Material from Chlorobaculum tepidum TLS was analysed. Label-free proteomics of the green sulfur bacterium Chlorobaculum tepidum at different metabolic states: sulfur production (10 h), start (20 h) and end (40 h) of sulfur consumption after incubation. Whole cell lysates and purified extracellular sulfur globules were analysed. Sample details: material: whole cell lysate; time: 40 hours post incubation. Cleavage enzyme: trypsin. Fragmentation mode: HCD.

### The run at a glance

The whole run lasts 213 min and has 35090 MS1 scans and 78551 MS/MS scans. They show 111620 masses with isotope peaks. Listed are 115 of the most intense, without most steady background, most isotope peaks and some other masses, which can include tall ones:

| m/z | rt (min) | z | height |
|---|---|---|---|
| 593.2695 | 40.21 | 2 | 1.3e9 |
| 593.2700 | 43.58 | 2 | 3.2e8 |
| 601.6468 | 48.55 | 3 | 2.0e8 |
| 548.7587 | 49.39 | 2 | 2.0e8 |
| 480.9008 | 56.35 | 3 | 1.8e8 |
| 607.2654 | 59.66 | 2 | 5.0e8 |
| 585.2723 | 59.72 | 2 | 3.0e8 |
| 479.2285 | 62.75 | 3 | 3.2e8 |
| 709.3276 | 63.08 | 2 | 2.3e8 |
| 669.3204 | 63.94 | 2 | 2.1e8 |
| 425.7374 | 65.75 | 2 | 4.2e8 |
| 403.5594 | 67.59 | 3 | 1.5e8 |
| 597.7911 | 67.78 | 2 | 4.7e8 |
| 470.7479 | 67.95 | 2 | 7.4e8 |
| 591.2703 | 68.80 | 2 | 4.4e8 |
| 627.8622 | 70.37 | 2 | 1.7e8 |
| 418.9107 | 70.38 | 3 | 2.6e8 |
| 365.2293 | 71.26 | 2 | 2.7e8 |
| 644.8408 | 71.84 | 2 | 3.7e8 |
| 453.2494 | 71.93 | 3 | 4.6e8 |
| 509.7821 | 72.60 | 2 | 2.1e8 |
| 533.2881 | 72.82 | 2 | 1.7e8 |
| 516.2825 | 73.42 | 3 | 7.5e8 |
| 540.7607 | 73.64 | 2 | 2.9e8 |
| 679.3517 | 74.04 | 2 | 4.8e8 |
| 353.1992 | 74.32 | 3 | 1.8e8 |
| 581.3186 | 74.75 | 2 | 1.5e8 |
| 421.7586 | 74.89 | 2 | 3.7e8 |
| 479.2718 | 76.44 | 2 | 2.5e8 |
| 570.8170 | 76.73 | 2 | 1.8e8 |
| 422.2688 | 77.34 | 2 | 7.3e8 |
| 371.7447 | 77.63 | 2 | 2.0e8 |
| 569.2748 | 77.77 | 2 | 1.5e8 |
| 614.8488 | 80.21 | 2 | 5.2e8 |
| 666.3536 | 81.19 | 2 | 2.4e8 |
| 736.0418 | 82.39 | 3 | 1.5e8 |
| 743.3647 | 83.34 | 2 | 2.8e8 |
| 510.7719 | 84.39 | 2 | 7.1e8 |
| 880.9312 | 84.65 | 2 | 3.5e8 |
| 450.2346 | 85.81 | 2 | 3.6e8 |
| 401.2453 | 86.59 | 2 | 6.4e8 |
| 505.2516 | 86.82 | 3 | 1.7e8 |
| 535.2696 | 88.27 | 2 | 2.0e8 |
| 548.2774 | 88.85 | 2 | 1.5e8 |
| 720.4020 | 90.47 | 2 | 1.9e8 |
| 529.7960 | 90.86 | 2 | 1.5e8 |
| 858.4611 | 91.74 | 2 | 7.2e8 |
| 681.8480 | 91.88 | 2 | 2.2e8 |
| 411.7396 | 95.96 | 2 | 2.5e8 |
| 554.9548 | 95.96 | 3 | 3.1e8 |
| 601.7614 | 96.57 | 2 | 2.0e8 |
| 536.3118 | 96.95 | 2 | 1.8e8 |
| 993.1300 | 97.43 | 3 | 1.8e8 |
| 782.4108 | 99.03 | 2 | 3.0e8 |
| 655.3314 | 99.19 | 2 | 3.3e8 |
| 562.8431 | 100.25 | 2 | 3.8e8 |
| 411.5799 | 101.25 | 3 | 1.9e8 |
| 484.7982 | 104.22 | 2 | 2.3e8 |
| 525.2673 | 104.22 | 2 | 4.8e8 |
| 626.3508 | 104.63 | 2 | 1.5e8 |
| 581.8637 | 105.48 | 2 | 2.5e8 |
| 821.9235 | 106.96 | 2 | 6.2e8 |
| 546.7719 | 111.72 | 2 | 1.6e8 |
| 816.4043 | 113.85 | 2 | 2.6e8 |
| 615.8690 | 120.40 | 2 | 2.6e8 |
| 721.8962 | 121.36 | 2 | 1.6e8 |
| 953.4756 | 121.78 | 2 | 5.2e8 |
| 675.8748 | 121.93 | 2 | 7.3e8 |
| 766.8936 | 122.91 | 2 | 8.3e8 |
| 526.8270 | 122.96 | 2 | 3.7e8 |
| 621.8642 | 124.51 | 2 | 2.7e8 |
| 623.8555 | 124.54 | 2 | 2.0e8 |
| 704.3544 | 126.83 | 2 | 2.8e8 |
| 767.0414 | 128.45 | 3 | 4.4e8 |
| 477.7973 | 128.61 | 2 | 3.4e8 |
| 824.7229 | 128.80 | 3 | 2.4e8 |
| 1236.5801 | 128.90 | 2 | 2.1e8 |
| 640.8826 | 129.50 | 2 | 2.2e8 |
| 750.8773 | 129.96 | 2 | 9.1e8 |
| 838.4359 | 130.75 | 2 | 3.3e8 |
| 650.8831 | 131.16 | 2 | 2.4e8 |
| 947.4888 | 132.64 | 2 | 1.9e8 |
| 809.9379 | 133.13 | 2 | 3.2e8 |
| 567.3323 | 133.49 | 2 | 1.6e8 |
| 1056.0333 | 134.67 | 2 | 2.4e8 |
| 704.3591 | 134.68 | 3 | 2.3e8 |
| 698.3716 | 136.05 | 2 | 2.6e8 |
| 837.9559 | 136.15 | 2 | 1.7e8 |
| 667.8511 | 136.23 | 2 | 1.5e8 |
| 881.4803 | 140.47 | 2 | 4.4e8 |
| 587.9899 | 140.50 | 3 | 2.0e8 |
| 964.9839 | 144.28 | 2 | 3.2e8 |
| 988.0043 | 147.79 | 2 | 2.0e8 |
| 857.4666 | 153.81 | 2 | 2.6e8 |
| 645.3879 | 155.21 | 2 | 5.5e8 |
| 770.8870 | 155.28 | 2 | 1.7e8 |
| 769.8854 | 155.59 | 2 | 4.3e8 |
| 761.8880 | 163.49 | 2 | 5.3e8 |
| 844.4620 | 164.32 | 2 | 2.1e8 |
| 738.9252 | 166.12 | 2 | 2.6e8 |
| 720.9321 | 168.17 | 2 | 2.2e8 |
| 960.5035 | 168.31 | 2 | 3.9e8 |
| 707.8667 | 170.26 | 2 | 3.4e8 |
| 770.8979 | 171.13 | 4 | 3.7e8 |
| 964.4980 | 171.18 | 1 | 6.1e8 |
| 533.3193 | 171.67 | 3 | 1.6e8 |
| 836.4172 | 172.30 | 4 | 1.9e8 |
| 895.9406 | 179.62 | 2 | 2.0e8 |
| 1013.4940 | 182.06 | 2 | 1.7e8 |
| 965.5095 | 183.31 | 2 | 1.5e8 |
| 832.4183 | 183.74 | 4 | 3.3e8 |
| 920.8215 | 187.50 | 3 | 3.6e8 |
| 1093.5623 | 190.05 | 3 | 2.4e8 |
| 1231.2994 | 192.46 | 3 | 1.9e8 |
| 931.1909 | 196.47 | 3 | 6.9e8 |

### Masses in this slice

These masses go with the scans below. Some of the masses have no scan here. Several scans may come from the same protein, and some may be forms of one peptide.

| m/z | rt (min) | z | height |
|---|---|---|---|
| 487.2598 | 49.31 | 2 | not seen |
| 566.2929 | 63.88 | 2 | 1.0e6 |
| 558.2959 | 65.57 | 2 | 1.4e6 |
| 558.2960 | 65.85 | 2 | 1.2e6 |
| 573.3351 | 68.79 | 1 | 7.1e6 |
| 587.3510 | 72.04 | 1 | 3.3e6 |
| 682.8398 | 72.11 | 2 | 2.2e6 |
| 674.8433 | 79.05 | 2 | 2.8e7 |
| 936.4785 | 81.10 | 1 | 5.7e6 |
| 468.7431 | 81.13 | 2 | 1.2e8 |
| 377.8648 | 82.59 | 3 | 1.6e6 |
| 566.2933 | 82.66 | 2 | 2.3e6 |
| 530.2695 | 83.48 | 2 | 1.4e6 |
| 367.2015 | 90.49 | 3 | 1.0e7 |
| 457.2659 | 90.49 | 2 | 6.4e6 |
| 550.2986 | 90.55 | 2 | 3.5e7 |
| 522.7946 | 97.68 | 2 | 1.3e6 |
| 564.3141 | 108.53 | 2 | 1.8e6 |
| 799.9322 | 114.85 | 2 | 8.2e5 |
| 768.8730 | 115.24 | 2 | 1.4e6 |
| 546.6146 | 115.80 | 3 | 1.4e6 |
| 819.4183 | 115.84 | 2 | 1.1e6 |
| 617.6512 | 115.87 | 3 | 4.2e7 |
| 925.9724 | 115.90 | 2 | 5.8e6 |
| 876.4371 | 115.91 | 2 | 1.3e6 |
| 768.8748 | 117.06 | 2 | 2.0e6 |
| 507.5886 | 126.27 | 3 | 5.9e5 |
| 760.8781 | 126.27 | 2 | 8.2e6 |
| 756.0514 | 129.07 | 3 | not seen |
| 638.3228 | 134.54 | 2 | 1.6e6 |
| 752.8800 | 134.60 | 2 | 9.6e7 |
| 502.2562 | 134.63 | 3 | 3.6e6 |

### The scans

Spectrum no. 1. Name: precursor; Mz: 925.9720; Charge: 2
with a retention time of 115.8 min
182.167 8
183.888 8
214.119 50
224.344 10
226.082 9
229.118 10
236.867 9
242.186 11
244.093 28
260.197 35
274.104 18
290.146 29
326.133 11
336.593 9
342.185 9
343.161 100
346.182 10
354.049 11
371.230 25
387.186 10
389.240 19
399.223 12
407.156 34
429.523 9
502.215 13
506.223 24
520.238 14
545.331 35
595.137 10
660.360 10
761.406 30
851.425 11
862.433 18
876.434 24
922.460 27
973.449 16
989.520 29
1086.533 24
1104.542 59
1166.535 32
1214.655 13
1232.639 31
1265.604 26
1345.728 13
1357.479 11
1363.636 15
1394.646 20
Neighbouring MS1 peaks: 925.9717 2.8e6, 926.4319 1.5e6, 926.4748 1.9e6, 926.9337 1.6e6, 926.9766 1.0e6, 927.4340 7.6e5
Peak assignments: [(260.197, "y2 +IK"), (389.240, "y3 +E"), (545.331, "y5 +GV"), (660.360, "y6 +D"), (761.406, "y7 +T"), (876.434, "y8 +D"), (989.520, "y9 +L"), (1104.542, "y10 +D"), (1232.639, "y11 +K"), (1345.728, "y12 +L"), (214.119, "b2 +VN"), (343.161, "b3 +E"), (506.223, "b4 +Y"), (862.433, "b7 +LKD"), (1363.636, "b12"), (242.186, "y2-H2O"), (371.230, "y3-H2O"), (1086.533, "y10-H2O"), (326.133, "b3-NH3"), (226.082, "int. NE-H2O"), (229.118, "int. DL"), (244.093, "int. NE"), (274.104, "int. TDG"), (399.223, "int. GVEI"), (407.156, "int. NEY"), (520.238, "int. NEYL")]
Top candidate: VNEYLKDLDTDGVEIK
Certainty: secure
From: Isocitrate dehydrogenase [NADP] (icd, Q8KFH5)
Probable second peptide in the scan: LASDAEVDEAAVYLDDR (2+), giving y2 290.146, b4 387.186, y7 851.425, y8 922.460, y10 1166.535, y11 1265.604, y12 1394.646

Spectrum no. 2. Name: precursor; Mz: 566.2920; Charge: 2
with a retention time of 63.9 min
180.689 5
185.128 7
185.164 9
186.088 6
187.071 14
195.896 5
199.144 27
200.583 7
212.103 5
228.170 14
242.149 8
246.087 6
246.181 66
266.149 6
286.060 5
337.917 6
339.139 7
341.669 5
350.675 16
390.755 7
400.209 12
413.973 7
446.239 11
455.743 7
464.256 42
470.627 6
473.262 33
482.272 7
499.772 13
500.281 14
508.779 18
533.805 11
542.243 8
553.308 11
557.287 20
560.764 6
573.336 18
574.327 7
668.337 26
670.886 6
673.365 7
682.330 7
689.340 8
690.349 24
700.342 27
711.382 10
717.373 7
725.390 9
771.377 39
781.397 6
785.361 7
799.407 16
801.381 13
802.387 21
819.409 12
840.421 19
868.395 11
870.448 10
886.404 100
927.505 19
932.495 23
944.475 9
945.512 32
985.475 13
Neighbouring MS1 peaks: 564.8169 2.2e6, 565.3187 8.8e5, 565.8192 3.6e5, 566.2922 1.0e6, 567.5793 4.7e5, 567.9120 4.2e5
Peak assignments: [(246.181, "y2 +VK"), (464.256, "y3 +W(diox)"), (945.512, "y7"), (473.262, "y7^2"), (508.779, "y8^2 +A"), (187.071, "b2 +DA"), (553.308, "b5 +PIR"), (668.337, "b6 +D"), (886.404, "b7 +W(diox)"), (985.475, "b8 +V"), (228.170, "y2-H2O"), (446.239, "y3-H2O"), (717.373, "y5-H2O"), (927.505, "y7-H2O"), (499.772, "y8-H2O^2"), (868.395, "b7-H2O"), (557.287, "precursor-H2O^2"), (482.272, "int. PIRD"), (700.342, "int. PIRDW(diox)"), (799.407, "int. PIRDW(diox)V")]
Top candidate: DAPIRDW(diox)VK
Certainty: probable
From: Isocitrate dehydrogenase [NADP] (icd, Q8KFH5)

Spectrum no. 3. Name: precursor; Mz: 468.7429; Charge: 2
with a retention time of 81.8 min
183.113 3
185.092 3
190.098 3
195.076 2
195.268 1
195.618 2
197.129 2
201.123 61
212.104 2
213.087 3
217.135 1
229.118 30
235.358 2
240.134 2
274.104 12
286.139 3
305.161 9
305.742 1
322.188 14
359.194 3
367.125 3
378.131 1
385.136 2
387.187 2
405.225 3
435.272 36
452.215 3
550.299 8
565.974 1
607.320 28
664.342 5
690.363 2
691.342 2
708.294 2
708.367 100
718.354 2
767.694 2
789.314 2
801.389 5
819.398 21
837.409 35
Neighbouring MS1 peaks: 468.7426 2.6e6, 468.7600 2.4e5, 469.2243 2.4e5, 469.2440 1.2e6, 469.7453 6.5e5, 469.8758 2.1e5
Peak assignments: [(322.188, "y2 +FR"), (435.272, "y3 +I"), (550.299, "y4 +D"), (607.320, "y5 +G"), (708.367, "y6 +T"), (837.409, "y7 +E"), (229.118, "b2 +VE"), (387.187, "b4 +TG"), (305.161, "y2-NH3"), (690.363, "y6-H2O"), (691.342, "y6-NH3"), (819.398, "y7-H2O"), (201.123, "a2"), (359.194, "a4"), (274.104, "int. TGD"), (286.139, "int. GDI")]
Top candidate: VETGDIFR
Certainty: secure
From: Isocitrate dehydrogenase [NADP] (icd, Q8KFH5)

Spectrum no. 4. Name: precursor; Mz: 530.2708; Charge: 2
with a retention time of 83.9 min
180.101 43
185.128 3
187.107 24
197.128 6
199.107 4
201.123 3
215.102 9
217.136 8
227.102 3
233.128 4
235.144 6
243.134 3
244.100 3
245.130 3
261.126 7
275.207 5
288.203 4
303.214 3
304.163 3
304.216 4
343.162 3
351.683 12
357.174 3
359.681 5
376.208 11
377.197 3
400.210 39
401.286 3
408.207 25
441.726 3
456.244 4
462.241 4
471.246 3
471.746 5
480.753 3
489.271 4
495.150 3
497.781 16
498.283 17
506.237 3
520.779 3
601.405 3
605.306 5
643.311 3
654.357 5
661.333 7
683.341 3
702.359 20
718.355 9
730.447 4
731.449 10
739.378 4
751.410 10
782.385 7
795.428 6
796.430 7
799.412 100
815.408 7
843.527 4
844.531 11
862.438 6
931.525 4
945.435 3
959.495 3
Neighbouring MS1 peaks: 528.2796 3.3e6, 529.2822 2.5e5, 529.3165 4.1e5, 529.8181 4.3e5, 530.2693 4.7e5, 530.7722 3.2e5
Peak assignments: [(377.197, "y3 +AMR"), (506.237, "y4 +E"), (605.306, "y5 +V"), (702.359, "y6 +P"), (351.683, "y6^2"), (799.412, "y7 +P"), (400.210, "y7^2"), (261.126, "b2 +IM(ox)"), (683.341, "b6"), (782.385, "y7-NH3"), (197.128, "b2-CH4SO"), (233.128, "a2")]
Top candidate: IM(ox)PPVEAMR
Certainty: secure
From: Isocitrate dehydrogenase [NADP] (icd, Q8KFH5)

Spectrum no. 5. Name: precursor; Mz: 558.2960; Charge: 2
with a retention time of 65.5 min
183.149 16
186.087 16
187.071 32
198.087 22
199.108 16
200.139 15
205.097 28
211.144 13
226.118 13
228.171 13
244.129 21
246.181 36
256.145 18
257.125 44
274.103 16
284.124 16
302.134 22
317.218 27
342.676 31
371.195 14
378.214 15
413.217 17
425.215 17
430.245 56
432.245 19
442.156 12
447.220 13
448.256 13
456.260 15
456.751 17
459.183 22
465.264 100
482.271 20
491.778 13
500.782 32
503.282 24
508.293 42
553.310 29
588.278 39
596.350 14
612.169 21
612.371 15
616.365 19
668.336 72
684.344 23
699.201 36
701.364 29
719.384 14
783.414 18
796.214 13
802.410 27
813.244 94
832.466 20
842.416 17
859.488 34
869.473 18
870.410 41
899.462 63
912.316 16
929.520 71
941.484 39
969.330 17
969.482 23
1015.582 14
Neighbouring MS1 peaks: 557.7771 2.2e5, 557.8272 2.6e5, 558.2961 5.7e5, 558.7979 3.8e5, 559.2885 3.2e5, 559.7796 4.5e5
Relative to scan 2, the neutral mass is about 15.99 Da lighter. Recurring here: scan 2's b2, b5, b6 and y2. Shifted by that mass, divided by the ion's charge: scan 2's b7 to 870.410, b8 to 969.482, y3 to 448.256, y7 to 929.520, y7^2 to 465.264.
Peak assignments: [(246.181, "y2 +VK"), (448.256, "y3 +W(ox)"), (719.384, "y5 +RD"), (832.466, "y6 +I"), (929.520, "y7 +P"), (465.264, "y7^2"), (500.782, "y8^2 +A"), (187.071, "b2 +DA"), (284.124, "b3 +P"), (553.310, "b5 +IR"), (668.336, "b6 +D"), (870.410, "b7 +W(ox)"), (969.482, "b8 +V"), (228.171, "y2-H2O"), (430.245, "y3-H2O"), (456.260, "y7-H2O^2"), (456.751, "y7-NH3^2"), (491.778, "y8-H2O^2"), (842.416, "a7"), (941.484, "a8"), (482.271, "int. PIRD"), (684.344, "int. PIRDW(ox)"), (783.414, "int. PIRDW(ox)V")]
Top candidate: DAPIRDW(ox)VK
Certainty: probable
From: Isocitrate dehydrogenase [NADP] (icd, Q8KFH5)

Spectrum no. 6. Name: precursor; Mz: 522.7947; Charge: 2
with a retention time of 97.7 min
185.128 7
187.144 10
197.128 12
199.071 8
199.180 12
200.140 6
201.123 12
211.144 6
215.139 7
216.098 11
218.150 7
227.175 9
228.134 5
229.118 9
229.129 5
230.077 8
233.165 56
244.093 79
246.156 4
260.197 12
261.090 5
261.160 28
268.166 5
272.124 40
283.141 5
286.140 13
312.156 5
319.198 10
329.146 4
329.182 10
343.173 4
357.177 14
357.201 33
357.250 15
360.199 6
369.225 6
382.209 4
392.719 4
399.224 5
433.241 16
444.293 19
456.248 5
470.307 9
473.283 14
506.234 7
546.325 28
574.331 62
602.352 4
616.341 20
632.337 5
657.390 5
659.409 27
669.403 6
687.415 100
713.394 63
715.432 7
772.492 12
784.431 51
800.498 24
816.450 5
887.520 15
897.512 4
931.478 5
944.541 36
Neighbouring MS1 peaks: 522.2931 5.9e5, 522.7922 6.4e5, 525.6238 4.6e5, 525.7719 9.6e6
Peak assignments: [(444.293, "y4"), (616.341, "y6 +GD"), (713.394, "y7 +P"), (357.201, "y7^2"), (784.431, "y8 +A"), (392.719, "y8^2"), (897.512, "y9 +I"), (261.160, "b2 +FI"), (233.165, "a2"), (230.077, "int. GDG"), (272.124, "int. DGV"), (329.146, "int. GDGV")]
Top candidate: FIAPGDGVIR
Certainty: probable
From: Isocitrate dehydrogenase [NADP] (icd, Q8KFH5)
Probable second peptide in the scan: DGAILTLNAR (2+), giving b3 244.093, y2 246.156, b4 357.177, y3 360.199, y4 473.283, y5 574.331, y6 687.415, y7 800.498

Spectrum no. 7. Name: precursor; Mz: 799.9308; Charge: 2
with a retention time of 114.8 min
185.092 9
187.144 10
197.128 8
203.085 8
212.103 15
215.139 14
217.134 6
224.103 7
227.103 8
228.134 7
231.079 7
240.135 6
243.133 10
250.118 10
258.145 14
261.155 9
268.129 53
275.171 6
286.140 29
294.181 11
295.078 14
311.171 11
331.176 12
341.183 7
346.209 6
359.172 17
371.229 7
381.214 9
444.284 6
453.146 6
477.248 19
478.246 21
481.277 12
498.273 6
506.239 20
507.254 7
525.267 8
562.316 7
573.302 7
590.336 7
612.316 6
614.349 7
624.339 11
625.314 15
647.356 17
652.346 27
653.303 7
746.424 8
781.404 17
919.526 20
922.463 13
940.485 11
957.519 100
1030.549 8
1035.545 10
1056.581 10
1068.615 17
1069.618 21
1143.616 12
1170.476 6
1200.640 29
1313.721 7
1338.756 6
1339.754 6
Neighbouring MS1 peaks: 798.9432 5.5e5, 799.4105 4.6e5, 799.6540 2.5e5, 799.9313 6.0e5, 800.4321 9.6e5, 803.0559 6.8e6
Peak assignments: [(275.171, "y2 +QK"), (346.209, "y3 +A"), (477.248, "y4 +M"), (590.336, "y5 +L"), (647.356, "y6 +G"), (746.424, "y7 +V"), (957.519, "y9 +PN"), (1056.581, "y10 +V"), (1143.616, "y11 +S"), (1200.640, "y12 +G"), (1313.721, "y13 +I"), (185.092, "b2 +PS"), (286.140, "b3 +T"), (573.302, "y5-NH3"), (940.485, "y9-NH3"), (268.129, "b3-H2O"), (381.214, "b4-H2O"), (525.267, "b6-H2O"), (624.339, "b7-H2O"), (258.145, "a3"), (187.144, "int. TI-CO"), (197.128, "int. VP"), (203.085, "int. MA"), (212.103, "int. PN"), (215.139, "int. TI"), (311.171, "int. VPN"), (341.183, "int. GSVP"), (481.277, "int. PNVGL"), (612.316, "int. PNVGLM")]
Top candidate: PSTIGSVPNVGLMAQK
Certainty: secure
From: Isocitrate dehydrogenase [NADP] (icd, Q8KFH5)

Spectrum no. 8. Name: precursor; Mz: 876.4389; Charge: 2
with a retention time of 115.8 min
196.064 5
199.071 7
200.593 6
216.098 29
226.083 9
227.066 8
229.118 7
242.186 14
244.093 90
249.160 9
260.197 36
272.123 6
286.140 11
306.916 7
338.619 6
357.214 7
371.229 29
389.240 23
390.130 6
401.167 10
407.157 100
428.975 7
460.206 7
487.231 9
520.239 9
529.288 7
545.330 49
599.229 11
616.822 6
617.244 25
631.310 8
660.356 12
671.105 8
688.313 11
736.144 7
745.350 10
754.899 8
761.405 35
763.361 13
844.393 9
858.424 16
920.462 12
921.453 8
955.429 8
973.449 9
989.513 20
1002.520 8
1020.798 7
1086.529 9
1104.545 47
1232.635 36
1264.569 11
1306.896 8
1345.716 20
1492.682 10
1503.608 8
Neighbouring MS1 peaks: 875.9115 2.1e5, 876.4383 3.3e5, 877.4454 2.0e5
Compared with scan 1, the neutral mass is about 99.07 Da lighter. The two peak together, so the shorter may have broken off the longer in the ion source. Shared peaks include that scan's y3, y5, y6, y7, y9, y10, y11 and y12. Moved by the same mass: scan 1's b3 to 244.093 (b2 here), b4 to 407.157 (b3 here), b7 to 763.361 (b6 here), b12 to 1264.569 (b11 here).
Peak assignments: [(260.197, "y2 +IK"), (389.240, "y3 +E"), (545.330, "y5 +GV"), (660.356, "y6 +D"), (761.405, "y7 +T"), (989.513, "y9 +LD"), (1104.545, "y10 +D"), (1232.635, "y11 +K"), (616.822, "y11^2"), (1345.716, "y12 +L"), (754.899, "y13^2 +Y"), (244.093, "b2 +NE"), (407.157, "b3 +Y"), (520.239, "b4 +L"), (763.361, "b6 +KD"), (1264.569, "b11"), (1492.682, "b13 +VE"), (242.186, "y2-H2O"), (371.229, "y3-H2O"), (1086.529, "y10-H2O"), (226.083, "b2-H2O"), (227.066, "b2-NH3"), (390.130, "b3-NH3"), (631.310, "b5-NH3"), (745.350, "b6-H2O"), (487.231, "b8-H2O^2"), (216.098, "a2"), (229.118, "int. DL"), (272.123, "int. DGV"), (286.140, "int. GVE"), (357.214, "int. LKD"), (401.167, "int. DGVE")]
Top candidate: NEYLKDLDTDGVEIK
Certainty: secure
From: Isocitrate dehydrogenase [NADP] (icd, Q8KFH5)

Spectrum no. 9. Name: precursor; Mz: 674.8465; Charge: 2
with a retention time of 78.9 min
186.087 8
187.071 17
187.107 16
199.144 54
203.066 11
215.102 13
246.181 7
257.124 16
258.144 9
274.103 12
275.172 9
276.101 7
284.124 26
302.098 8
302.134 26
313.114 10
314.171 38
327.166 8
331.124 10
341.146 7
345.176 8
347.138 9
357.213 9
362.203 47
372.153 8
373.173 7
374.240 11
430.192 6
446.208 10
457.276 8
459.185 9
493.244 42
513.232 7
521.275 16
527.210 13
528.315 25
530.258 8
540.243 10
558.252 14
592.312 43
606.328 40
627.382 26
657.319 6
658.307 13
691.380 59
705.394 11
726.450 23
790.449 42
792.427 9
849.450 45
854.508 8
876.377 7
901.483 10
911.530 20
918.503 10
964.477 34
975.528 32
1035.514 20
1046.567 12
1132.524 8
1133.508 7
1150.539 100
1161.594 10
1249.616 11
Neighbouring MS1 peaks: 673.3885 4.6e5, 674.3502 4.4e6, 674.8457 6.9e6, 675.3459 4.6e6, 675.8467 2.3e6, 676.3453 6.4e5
Peak assignments: [(275.172, "y2 +QK"), (362.203, "y3 +S"), (493.244, "y4 +M"), (606.328, "y5 +L"), (705.394, "y6 +V"), (792.427, "y7 +S"), (849.450, "y8 +G"), (964.477, "y9 +D"), (1035.514, "y10 +A"), (1150.539, "y11 +D"), (1249.616, "y12 +V"), (199.144, "b2 +VV"), (314.171, "b3 +D"), (258.144, "y2-NH3"), (345.176, "y3-NH3"), (1132.524, "y11-H2O"), (1133.508, "y11-NH3"), (187.071, "int. DA"), (215.102, "int. VD"), (302.098, "int. DAD"), (331.124, "int. ADGS"), (347.138, "int. MSQ"), (357.213, "int. GSVL")]
Top candidate: VVDADGSVLMSQK
Certainty: probable
From: Isocitrate dehydrogenase [NADP] (icd, Q8KFH5)
Probable second peptide in the scan: VSDAGQVVAM(ox)QVK (2+), giving b2 187.107, y2 246.181, b3 302.134, b4 373.173, y3 374.240, b5 430.192, y4 521.275, b6 558.252, y5 592.312, b7 657.319, y6 691.380, y7 790.449, y8 918.503, y9 975.528, y10 1046.567, y11 1161.594

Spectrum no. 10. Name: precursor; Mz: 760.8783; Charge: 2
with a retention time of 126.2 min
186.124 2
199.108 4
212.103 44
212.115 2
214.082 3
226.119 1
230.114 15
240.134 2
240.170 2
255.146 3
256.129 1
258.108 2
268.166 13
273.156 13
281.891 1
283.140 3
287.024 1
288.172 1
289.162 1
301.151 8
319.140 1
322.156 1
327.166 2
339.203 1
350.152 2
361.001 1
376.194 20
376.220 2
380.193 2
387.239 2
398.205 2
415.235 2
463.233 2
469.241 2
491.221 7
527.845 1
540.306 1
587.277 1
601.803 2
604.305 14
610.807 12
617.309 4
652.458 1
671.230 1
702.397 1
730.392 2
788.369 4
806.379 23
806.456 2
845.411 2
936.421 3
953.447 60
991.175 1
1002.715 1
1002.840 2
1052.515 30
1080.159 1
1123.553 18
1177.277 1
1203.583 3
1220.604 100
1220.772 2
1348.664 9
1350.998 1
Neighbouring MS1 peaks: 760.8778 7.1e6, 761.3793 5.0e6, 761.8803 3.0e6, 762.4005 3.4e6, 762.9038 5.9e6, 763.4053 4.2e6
Peak assignments: [(289.162, "y2 +NR"), (376.194, "y3 +S"), (491.221, "y4 +D"), (604.305, "y5 +L"), (806.379, "y6 +W(ox)"), (953.447, "y7 +F"), (1052.515, "y8 +V"), (1123.553, "y9 +A"), (1220.604, "y10 +P"), (610.807, "y10^2"), (1348.664, "y12 +GA"), (230.114, "b3 +ATG"), (301.151, "b4 +A"), (398.205, "b5 +P"), (469.241, "b6 +A"), (587.277, "y5-NH3"), (788.369, "y6-H2O"), (936.421, "y7-NH3"), (1203.583, "y10-NH3"), (601.803, "y10-H2O^2"), (212.103, "b3-H2O"), (283.140, "b4-H2O"), (380.193, "b5-H2O"), (273.156, "a4"), (226.119, "int. GAP"), (240.134, "int. APA"), (268.166, "int. PAV"), (322.156, "int. FW(ox)-CO"), (327.166, "int. TGAP"), (339.203, "int. APAV"), (350.152, "int. FW(ox)"), (415.235, "int. PAVF"), (463.233, "int. FW(ox)L"), (617.309, "int. PAVFW(ox)"), (730.392, "int. PAVFW(ox)L")]
Top candidate: ATGAPAVFW(ox)LDSNR
Certainty: probable
From: Isocitrate dehydrogenase [NADP] (icd, Q8KFH5)

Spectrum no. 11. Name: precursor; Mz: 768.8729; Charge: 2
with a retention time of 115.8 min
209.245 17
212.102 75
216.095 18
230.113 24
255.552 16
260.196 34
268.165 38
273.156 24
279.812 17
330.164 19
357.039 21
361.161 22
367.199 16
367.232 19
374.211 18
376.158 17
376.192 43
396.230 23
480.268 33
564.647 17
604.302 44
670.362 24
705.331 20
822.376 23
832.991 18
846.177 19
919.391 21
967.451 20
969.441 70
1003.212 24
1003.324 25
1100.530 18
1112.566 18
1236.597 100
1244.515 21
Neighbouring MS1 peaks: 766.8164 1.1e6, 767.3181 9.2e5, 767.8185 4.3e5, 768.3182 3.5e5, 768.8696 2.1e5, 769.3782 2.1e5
Peak assignments: [(376.192, "y3 +SNR"), (604.302, "y5 +LD"), (822.376, "y6 +W(diox)"), (969.441, "y7 +F"), (1236.597, "y10 +PAV"), (230.113, "b3 +ATG"), (212.102, "b3-H2O"), (268.165, "int. PAV")]
Top candidate: ATGAPAVFW(diox)LDSNR
Certainty: uncertain
From: Isocitrate dehydrogenase [NADP] (icd, Q8KFH5), if the peptide is right

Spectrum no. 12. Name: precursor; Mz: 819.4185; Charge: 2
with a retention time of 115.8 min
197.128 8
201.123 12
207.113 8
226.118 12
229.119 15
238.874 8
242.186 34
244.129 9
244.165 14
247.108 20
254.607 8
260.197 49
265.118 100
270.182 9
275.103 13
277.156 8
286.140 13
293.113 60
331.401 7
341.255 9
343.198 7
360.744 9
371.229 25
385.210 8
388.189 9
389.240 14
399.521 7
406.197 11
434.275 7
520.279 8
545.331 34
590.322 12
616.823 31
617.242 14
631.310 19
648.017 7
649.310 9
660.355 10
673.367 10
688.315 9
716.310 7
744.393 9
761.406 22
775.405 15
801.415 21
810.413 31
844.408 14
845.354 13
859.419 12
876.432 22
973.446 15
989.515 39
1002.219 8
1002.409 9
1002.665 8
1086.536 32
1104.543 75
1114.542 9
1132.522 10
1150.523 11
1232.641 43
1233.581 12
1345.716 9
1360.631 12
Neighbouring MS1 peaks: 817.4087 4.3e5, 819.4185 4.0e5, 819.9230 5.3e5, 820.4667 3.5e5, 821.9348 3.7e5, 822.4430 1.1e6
Compared with scan 8, the neutral mass is about 114.04 Da lighter. The peaks in common include that scan's y5, y6, y7, y9, y10, y11, y11^2 and y12. Shifted by that mass: scan 8's b3 to 293.113 (b2 here), b4 to 406.197 (b3 here), b11 to 1150.523 (b10 here).
Peak assignments: [(260.197, "y2 +IK"), (389.240, "y3 +E"), (545.331, "y5 +GV"), (660.355, "y6 +D"), (761.406, "y7 +T"), (876.432, "y8 +D"), (989.515, "y9 +L"), (1104.543, "y10 +D"), (1232.641, "y11 +K"), (616.823, "y11^2"), (1345.716, "y12 +L"), (673.367, "y12^2"), (293.113, "b2 +EY"), (406.197, "b3 +L"), (1150.523, "b10"), (242.186, "y2-H2O"), (371.229, "y3-H2O"), (1086.536, "y10-H2O"), (275.103, "b2-H2O"), (388.189, "b3-H2O"), (631.310, "b5-H2O"), (744.393, "b6-H2O"), (859.419, "b7-H2O"), (1132.522, "b10-H2O"), (1360.631, "b12-H2O"), (265.118, "a2"), (810.413, "precursor-H2O^2"), (201.123, "int. DL-CO"), (229.119, "int. DL"), (244.129, "int. KD"), (277.156, "int. YL"), (286.140, "int. GVE"), (520.279, "int. YLKD")]
Top candidate: EYLKDLDTDGVEIK
Certainty: secure
From: Isocitrate dehydrogenase [NADP] (icd, Q8KFH5)

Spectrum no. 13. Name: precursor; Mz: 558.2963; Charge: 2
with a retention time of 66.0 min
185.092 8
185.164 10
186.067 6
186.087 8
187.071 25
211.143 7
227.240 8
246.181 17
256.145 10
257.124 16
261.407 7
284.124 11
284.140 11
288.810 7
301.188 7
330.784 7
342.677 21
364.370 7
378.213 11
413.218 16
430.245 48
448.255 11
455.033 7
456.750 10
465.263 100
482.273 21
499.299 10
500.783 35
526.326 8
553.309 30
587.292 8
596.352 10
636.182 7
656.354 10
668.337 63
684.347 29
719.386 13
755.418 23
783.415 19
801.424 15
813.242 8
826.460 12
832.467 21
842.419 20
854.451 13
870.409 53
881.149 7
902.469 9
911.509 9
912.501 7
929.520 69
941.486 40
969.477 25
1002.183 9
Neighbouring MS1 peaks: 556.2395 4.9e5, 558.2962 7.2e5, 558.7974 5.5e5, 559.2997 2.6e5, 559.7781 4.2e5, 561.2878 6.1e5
Same precursor as scan 5. Recurring here: that scan's b8, y2, y3, y5, y6, y7, y7^2 and y8^2.
Peak assignments: [(246.181, "y2 +VK"), (448.255, "y3 +W(ox)"), (719.386, "y5 +RD"), (832.467, "y6 +I"), (929.520, "y7 +P"), (465.263, "y7^2"), (500.783, "y8^2 +A"), (187.071, "b2 +DA"), (284.124, "b3 +P"), (553.309, "b5 +IR"), (668.337, "b6 +D"), (870.409, "b7 +W(ox)"), (969.477, "b8 +V"), (430.245, "y3-H2O"), (911.509, "y7-H2O"), (912.501, "y7-NH3"), (456.750, "y7-NH3^2"), (842.419, "a7"), (941.486, "a8"), (211.143, "int. PI"), (482.273, "int. PIRD"), (587.292, "int. IRDW(ox)"), (684.347, "int. PIRDW(ox)"), (783.415, "int. PIRDW(ox)V")]
Top candidate: DAPIRDW(ox)VK
Certainty: probable
From: Isocitrate dehydrogenase [NADP] (icd, Q8KFH5)

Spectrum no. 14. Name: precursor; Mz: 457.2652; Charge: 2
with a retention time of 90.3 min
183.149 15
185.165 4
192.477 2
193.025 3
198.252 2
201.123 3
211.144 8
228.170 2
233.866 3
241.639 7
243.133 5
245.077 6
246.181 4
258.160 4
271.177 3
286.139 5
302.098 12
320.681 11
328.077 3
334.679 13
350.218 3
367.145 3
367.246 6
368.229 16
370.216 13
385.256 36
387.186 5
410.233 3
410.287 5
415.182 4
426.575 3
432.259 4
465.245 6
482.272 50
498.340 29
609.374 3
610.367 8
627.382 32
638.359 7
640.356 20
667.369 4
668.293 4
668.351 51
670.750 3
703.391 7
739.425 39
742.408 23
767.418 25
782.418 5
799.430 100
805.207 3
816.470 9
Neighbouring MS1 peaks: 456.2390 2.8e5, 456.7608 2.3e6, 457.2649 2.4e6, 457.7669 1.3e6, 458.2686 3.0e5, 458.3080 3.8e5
Compared with scan 5, the neutral mass is about 202.06 Da lighter. Shared peaks include that scan's y2. Moved by the same mass: scan 5's b7 to 668.351 (b5 here), b8 to 767.418 (b6 here).
Peak assignments: [(246.181, "y2 +VK"), (432.259, "y3 +W"), (703.391, "y5 +RD"), (816.470, "y6 +I"), (211.144, "b2 +PI"), (367.246, "b3 +R"), (482.272, "b4 +D"), (241.639, "b4^2"), (668.351, "b5 +W"), (334.679, "b5^2"), (767.418, "b6 +V"), (228.170, "y2-H2O"), (350.218, "b3-NH3"), (465.245, "b4-NH3"), (183.149, "a2"), (640.356, "a5"), (739.425, "a6")]
Top candidate: PIRDWVK
Certainty: secure
From: Isocitrate dehydrogenase [NADP] (icd, Q8KFH5)

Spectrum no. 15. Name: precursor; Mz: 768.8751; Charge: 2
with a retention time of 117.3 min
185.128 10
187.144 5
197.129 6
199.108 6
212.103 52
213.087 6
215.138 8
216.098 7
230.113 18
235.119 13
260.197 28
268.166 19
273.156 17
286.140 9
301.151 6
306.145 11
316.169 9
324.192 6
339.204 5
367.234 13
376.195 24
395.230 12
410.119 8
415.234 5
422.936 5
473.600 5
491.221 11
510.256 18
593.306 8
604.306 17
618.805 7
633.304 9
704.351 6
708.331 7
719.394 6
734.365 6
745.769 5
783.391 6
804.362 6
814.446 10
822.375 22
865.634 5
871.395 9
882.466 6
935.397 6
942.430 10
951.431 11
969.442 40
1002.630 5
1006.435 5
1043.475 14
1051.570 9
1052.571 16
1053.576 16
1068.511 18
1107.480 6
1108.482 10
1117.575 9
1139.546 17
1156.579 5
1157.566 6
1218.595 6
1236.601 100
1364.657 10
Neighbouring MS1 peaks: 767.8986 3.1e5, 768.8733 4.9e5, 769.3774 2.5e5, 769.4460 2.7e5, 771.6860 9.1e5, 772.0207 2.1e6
Relative to scan 10, the neutral mass is about 15.99 Da heavier. The peaks in common include scan 10's b3, b4, y3, y4 and y5. Shifted by that mass: scan 10's y6 to 822.375, y7 to 969.442, y8 to 1068.511, y9 to 1139.546, y10 to 1236.601.
Peak assignments: [(376.195, "y3 +SNR"), (491.221, "y4 +D"), (604.306, "y5 +L"), (822.375, "y6 +W(diox)"), (969.442, "y7 +F"), (1068.511, "y8 +V"), (1139.546, "y9 +A"), (1236.601, "y10 +P"), (618.805, "y10^2"), (1364.657, "y12 +GA"), (230.113, "b3 +ATG"), (301.151, "b4 +A"), (804.362, "y6-H2O"), (951.431, "y7-H2O"), (1218.595, "y10-H2O"), (212.103, "b3-H2O"), (273.156, "a4"), (268.166, "int. PAV"), (339.204, "int. APAV"), (415.234, "int. PAVF"), (633.304, "int. PAVFW(diox)")]
Top candidate: ATGAPAVFW(diox)LDSNR
Certainty: probable
From: Isocitrate dehydrogenase [NADP] (icd, Q8KFH5)

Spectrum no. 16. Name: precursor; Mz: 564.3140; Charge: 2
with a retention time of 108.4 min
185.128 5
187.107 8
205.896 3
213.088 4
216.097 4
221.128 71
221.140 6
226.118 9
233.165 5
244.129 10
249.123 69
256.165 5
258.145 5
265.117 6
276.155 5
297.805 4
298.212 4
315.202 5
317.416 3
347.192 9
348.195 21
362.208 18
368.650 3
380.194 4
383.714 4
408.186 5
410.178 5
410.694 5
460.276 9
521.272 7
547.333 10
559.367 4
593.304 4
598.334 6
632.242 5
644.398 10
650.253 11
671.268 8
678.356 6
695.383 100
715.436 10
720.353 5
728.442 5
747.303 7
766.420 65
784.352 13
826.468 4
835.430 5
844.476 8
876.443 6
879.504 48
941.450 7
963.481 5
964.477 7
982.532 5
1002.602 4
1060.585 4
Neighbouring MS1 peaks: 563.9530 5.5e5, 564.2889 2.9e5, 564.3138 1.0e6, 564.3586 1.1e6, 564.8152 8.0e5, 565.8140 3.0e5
Peak assignments: [(598.334, "y6"), (695.383, "y7 +P"), (348.195, "y7^2"), (766.420, "y8 +A"), (383.714, "y8^2"), (879.504, "y9 +I"), (249.123, "b2 +TF"), (362.208, "b3 +I"), (678.356, "y7-NH3"), (221.128, "a2"), (185.128, "int. IA"), (226.118, "int. APG"), (408.186, "int. PGD(-h2o)GV"), (521.272, "int. PGD(-h2o)GVI")]
Top candidate: TFIAPGD(-h2o)GVIR
Certainty: outside chance
From: Isocitrate dehydrogenase [NADP] (icd, Q8KFH5), if the peptide is right

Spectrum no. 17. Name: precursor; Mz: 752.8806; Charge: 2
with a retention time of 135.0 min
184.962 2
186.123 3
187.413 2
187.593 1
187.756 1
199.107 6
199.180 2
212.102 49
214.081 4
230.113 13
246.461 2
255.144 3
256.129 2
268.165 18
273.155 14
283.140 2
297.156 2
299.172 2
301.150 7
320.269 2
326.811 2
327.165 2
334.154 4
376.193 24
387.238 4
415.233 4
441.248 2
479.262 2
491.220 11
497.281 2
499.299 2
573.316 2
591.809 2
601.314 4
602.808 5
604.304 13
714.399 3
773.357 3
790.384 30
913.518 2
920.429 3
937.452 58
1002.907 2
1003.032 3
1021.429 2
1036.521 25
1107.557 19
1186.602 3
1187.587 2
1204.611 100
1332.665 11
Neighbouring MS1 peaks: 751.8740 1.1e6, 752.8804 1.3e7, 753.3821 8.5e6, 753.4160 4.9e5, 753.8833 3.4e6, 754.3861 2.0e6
Relative to scan 10, the neutral mass is about 16.00 Da lighter. Shared peaks include that scan's b3, b4, y3, y4 and y5. Moved by the same mass: scan 10's y6 to 790.384, y7 to 937.452, y8 to 1036.521, y9 to 1107.557, y10 to 1204.611.
Peak assignments: [(376.193, "y3 +SNR"), (491.220, "y4 +D"), (604.304, "y5 +L"), (790.384, "y6 +W"), (937.452, "y7 +F"), (1036.521, "y8 +V"), (1107.557, "y9 +A"), (1204.611, "y10 +P"), (602.808, "y10^2"), (1332.665, "y12 +GA"), (230.113, "b3 +ATG"), (301.150, "b4 +A"), (773.357, "y6-NH3"), (920.429, "y7-NH3"), (1186.602, "y10-H2O"), (1187.587, "y10-NH3"), (212.102, "b3-H2O"), (283.140, "b4-H2O"), (273.155, "a4"), (268.165, "int. PAV"), (297.156, "int. GAPA"), (327.165, "int. TGAP"), (334.154, "int. FW"), (415.233, "int. PAVF"), (601.314, "int. PAVFW"), (714.399, "int. PAVFWL")]
Top candidate: ATGAPAVFWLDSNR
Certainty: secure
From: Isocitrate dehydrogenase [NADP] (icd, Q8KFH5)

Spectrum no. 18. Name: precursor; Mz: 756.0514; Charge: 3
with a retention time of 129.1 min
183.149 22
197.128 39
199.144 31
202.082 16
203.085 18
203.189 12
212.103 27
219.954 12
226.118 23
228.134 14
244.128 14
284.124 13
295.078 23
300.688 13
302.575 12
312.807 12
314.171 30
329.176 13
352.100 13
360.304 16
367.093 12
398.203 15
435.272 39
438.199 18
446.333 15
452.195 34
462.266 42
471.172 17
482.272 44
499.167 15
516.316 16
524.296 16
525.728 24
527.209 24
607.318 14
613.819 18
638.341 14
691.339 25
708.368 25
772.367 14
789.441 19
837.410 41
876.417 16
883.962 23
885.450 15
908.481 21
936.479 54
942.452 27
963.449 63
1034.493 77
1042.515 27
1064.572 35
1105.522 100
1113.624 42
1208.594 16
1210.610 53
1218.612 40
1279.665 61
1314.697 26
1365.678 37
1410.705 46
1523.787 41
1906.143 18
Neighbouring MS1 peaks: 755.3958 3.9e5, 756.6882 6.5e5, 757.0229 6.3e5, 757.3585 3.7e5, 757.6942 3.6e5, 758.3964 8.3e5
Against scan 9, this peptide measures about 917.45 Da heavier. Recurring here: scan 9's b2 and b3. Moved by the same mass: that scan's y3 to 1279.665 (y11 here), y4 to 1410.705 (y12 here), y5 to 1523.787 (y13 here).
Peak assignments: [(435.272, "y3 +IFR"), (607.318, "y5 +GD"), (708.368, "y6 +T"), (837.410, "y7 +E"), (936.479, "y8 +V"), (1064.572, "y9 +K"), (1279.665, "y11 +SQ"), (1410.705, "y12 +M"), (1523.787, "y13 +L"), (883.962, "y16^2 +GSV"), (199.144, "b2 +VV"), (314.171, "b3 +D"), (691.339, "y6-NH3"), (226.118, "int. GSV-H2O"), (244.128, "int. GSV")]
Top candidate: VVDADGSVLMSQKVETGDIFR
Certainty: secure
From: Isocitrate dehydrogenase [NADP] (icd, Q8KFH5)
Probable second peptide in the scan: M(ox)M(ox)GFPIGHFIAASNANDSVTR (3+), giving b2 295.078, b3 352.100, y4 462.266, b4 499.167, y8 876.417, y9 963.449, y10 1034.493, y11 1105.522, y12 1218.612, y13 1365.678

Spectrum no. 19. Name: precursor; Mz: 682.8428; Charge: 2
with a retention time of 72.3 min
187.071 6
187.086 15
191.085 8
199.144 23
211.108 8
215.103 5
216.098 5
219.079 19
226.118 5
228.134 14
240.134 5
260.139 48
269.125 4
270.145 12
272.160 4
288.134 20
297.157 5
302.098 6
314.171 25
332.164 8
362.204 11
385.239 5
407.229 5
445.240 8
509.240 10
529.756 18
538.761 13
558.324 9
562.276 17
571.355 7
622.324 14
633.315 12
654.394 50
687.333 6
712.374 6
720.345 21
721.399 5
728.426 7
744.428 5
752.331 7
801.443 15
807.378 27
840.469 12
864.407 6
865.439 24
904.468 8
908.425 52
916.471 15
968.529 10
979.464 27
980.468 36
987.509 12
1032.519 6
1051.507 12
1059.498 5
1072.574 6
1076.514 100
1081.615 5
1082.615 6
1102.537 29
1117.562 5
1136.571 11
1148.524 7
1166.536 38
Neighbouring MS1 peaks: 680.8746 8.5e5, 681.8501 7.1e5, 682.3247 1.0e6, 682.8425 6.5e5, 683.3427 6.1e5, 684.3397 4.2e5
Compared with scan 9, this peptide measures about 15.99 Da heavier. The peaks in common include scan 9's b2, b3 and y3. Moved by the same mass: that scan's y4 to 509.240, y5 to 622.324, y6 to 721.399, y8 to 865.439, y9 to 980.468.
Peak assignments: [(362.204, "y3 +SQK"), (509.240, "y4 +M(ox)"), (622.324, "y5 +L"), (721.399, "y6 +V"), (865.439, "y8 +GS"), (980.468, "y9 +D"), (1051.507, "y10 +A"), (1166.536, "y11 +D"), (199.144, "b2 +VV"), (314.171, "b3 +D"), (445.240, "y4-CH4SO"), (558.324, "y5-CH4SO"), (744.428, "y7-CH4SO"), (801.443, "y8-CH4SO"), (916.471, "y9-CH4SO"), (987.509, "y10-CH4SO"), (1102.537, "y11-CH4SO"), (1148.524, "y11-H2O"), (302.098, "int. DAD")]
Top candidate: VVDADGSVLM(ox)SQK
Certainty: secure
From: Isocitrate dehydrogenase [NADP] (icd, Q8KFH5)
Probable second peptide in the scan: TWPATSSAGMAQR (2+), giving b2 288.134, y5 562.276, y6 633.315, y7 720.345, y8 807.378, y9 908.425, y10 979.464, y11 1076.514

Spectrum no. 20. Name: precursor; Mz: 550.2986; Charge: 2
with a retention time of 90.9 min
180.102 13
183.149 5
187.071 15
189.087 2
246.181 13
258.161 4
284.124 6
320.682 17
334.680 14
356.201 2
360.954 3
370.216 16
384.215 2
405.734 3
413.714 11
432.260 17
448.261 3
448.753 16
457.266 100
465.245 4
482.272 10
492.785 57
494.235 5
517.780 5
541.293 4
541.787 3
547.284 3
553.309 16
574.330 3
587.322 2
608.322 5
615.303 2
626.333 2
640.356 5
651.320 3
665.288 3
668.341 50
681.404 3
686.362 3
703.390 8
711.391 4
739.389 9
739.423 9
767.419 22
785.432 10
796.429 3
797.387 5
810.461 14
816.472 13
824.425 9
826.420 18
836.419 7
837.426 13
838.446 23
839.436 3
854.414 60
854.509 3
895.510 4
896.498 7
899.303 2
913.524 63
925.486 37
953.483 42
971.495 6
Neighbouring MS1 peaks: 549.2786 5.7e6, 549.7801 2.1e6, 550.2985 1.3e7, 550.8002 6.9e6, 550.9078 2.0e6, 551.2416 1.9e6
Relative to scan 5, this peptide measures about 15.99 Da lighter. The peaks in common include that scan's b2, b3, b5, b6 and y2. Shifted by that mass: scan 5's b7 to 854.414, b8 to 953.483, y3 to 432.260, y5 to 703.390, y6 to 816.472.
Peak assignments: [(246.181, "y2 +VK"), (432.260, "y3 +W"), (547.284, "y4 +D"), (703.390, "y5 +R"), (816.472, "y6 +I"), (913.524, "y7 +P"), (457.266, "y7^2"), (492.785, "y8^2 +A"), (187.071, "b2 +DA"), (284.124, "b3 +P"), (553.309, "b5 +IR"), (668.341, "b6 +D"), (854.414, "b7 +W"), (953.483, "b8 +V"), (686.362, "y5-NH3"), (895.510, "y7-H2O"), (896.498, "y7-NH3"), (448.261, "y7-H2O^2"), (448.753, "y7-NH3^2"), (826.420, "a7"), (925.486, "a8"), (541.293, "precursor-H2O^2"), (541.787, "precursor-NH3^2"), (482.272, "int. PIRD"), (767.419, "int. PIRDWV")]
Top candidate: DAPIRDWVK
Certainty: secure
From: Isocitrate dehydrogenase [NADP] (icd, Q8KFH5)

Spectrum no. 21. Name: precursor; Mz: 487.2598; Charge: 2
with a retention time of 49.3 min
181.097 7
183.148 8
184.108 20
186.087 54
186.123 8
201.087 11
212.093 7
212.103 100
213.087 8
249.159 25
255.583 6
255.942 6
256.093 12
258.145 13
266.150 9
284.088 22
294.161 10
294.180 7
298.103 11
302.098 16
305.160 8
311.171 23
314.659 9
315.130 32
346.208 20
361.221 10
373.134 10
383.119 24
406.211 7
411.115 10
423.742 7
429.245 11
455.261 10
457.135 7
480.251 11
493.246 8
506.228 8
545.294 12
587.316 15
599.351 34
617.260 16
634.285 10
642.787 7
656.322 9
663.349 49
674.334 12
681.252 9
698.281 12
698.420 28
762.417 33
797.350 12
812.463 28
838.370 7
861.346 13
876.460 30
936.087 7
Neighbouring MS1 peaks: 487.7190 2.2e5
Peak assignments: [(346.208, "y3 +AQK"), (493.246, "y4 +M(ox)"), (663.349, "y6 +GL"), (762.417, "y7 +V"), (876.460, "y8 +N"), (212.103, "b2 +PN"), (311.171, "b3 +V"), (258.145, "y2-NH3"), (429.245, "y4-CH4SO"), (599.351, "y6-CH4SO"), (698.420, "y7-CH4SO"), (812.463, "y8-CH4SO"), (184.108, "a2"), (455.261, "precursor-CH4SO^2")]
Top candidate: PNVGLM(ox)AQK
Certainty: secure
From: Isocitrate dehydrogenase [NADP] (icd, Q8KFH5)

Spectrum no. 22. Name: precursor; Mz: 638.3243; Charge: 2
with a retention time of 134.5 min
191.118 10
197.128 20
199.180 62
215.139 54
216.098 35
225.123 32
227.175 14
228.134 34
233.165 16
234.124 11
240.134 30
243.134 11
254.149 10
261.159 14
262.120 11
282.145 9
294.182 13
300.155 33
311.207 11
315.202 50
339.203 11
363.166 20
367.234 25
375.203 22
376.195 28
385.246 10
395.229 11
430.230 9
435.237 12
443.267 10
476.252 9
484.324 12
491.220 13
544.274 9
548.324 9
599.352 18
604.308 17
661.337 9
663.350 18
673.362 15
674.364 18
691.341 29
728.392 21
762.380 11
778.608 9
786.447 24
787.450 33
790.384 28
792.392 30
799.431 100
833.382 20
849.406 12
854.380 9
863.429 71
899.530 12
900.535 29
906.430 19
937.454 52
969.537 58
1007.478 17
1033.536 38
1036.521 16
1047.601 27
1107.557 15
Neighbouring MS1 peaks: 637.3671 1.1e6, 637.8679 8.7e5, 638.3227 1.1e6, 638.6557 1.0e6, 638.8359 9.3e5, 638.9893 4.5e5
Relative to scan 17, the neutral mass is about 229.11 Da lighter. The peaks in common include that scan's y3, y4, y5, y6, y7, y8 and y9.
Peak assignments: [(376.195, "y3 +SNR"), (491.220, "y4 +D"), (604.308, "y5 +L"), (790.384, "y6 +W"), (937.454, "y7 +F"), (1036.521, "y8 +V"), (1107.557, "y9 +A"), (240.134, "b3 +APA"), (339.203, "b4 +V"), (311.207, "a4")]
Top candidate: APAVFWLDSNR
Certainty: probable
From: Isocitrate dehydrogenase [NADP] (icd, Q8KFH5)

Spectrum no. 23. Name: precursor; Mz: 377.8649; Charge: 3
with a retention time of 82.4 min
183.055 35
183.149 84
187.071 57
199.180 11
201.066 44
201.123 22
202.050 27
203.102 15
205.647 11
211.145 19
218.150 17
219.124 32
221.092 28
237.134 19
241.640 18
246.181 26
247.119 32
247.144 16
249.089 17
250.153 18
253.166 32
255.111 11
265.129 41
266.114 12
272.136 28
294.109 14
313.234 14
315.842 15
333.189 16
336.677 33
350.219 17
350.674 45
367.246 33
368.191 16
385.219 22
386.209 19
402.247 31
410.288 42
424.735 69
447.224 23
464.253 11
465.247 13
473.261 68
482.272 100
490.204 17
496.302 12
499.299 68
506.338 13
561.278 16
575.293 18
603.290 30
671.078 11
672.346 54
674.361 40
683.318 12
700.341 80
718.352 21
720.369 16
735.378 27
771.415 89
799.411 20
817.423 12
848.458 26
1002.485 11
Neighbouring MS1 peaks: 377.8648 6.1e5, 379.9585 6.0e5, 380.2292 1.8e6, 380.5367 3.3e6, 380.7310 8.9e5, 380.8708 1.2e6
The same neutral mass as scan 2, at another charge, but 19 min later. The peaks in common include scan 2's b2, y2, y3 and y7^2.
Peak assignments: [(246.181, "y2 +VK"), (464.253, "y3 +W(diox)"), (735.378, "y5 +RD"), (368.191, "y5^2"), (848.458, "y6 +I"), (424.735, "y6^2"), (473.261, "y7^2 +P"), (315.842, "y7^3"), (187.071, "b2 +DA"), (447.224, "y3-NH3"), (718.352, "y5-NH3"), (266.114, "b3-H2O")]
Top candidate: DAPIRDW(diox)VK
Certainty: probable
From: Isocitrate dehydrogenase [NADP] (icd, Q8KFH5)

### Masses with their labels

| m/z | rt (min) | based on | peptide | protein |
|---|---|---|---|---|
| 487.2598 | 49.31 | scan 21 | PNVGLM(ox)AQK | icd |
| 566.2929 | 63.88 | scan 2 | DAPIRDW(diox)VK | icd |
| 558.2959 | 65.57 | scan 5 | DAPIRDW(ox)VK | icd |
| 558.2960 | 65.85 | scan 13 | DAPIRDW(ox)VK | icd |
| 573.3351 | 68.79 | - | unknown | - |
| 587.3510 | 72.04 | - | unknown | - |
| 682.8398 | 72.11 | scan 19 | VVDADGSVLM(ox)SQK | icd |
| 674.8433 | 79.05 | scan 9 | VVDADGSVLMSQK | icd |
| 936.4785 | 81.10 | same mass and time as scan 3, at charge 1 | VETGDIFR | icd |
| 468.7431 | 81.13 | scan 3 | VETGDIFR | icd |
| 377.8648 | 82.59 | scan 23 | DAPIRDW(diox)VK | icd |
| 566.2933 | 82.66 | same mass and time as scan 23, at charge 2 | DAPIRDW(diox)VK | icd |
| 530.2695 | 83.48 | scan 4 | IM(ox)PPVEAMR | icd |
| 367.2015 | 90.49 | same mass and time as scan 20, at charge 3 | DAPIRDWVK | icd |
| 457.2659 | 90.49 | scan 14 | PIRDWVK | icd |
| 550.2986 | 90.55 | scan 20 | DAPIRDWVK | icd |
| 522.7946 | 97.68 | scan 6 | FIAPGDGVIR | icd |
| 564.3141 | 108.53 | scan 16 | TFIAPGD(-h2o)GVIR (only a guess) | icd, if the peptide is right |
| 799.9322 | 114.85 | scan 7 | PSTIGSVPNVGLMAQK | icd |
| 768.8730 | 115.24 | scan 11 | ATGAPAVFW(diox)LDSNR (only a guess) | icd, if the peptide is right |
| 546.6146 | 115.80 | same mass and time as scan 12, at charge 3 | EYLKDLDTDGVEIK | icd |
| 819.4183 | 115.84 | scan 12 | EYLKDLDTDGVEIK | icd |
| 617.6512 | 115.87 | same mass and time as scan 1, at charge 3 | VNEYLKDLDTDGVEIK | icd |
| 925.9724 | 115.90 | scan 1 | VNEYLKDLDTDGVEIK | icd |
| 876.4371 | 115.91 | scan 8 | NEYLKDLDTDGVEIK | icd |
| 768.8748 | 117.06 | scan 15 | ATGAPAVFW(diox)LDSNR | icd |
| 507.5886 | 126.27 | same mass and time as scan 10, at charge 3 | ATGAPAVFW(ox)LDSNR | icd |
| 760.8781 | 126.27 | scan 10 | ATGAPAVFW(ox)LDSNR | icd |
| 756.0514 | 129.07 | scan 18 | VVDADGSVLMSQKVETGDIFR | icd |
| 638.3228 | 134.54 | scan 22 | APAVFWLDSNR | icd |
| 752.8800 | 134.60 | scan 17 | ATGAPAVFWLDSNR | icd |
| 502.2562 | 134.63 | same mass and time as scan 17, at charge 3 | ATGAPAVFWLDSNR | icd |

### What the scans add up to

- Scans 1, 2, 3, 4, 5, 6, 7, 8, 9, 10, 12, 13, 14, 15, 17, 18, 19, 20, 21, 22 and 23: 14 peptides of Isocitrate dehydrogenase [NADP] (icd, Q8KFH5). These scans cover residues 402-417, 428-458, 464-472, 480-493 and 503-527 of its 741 residues. Scans 11 and 16 may belong here too.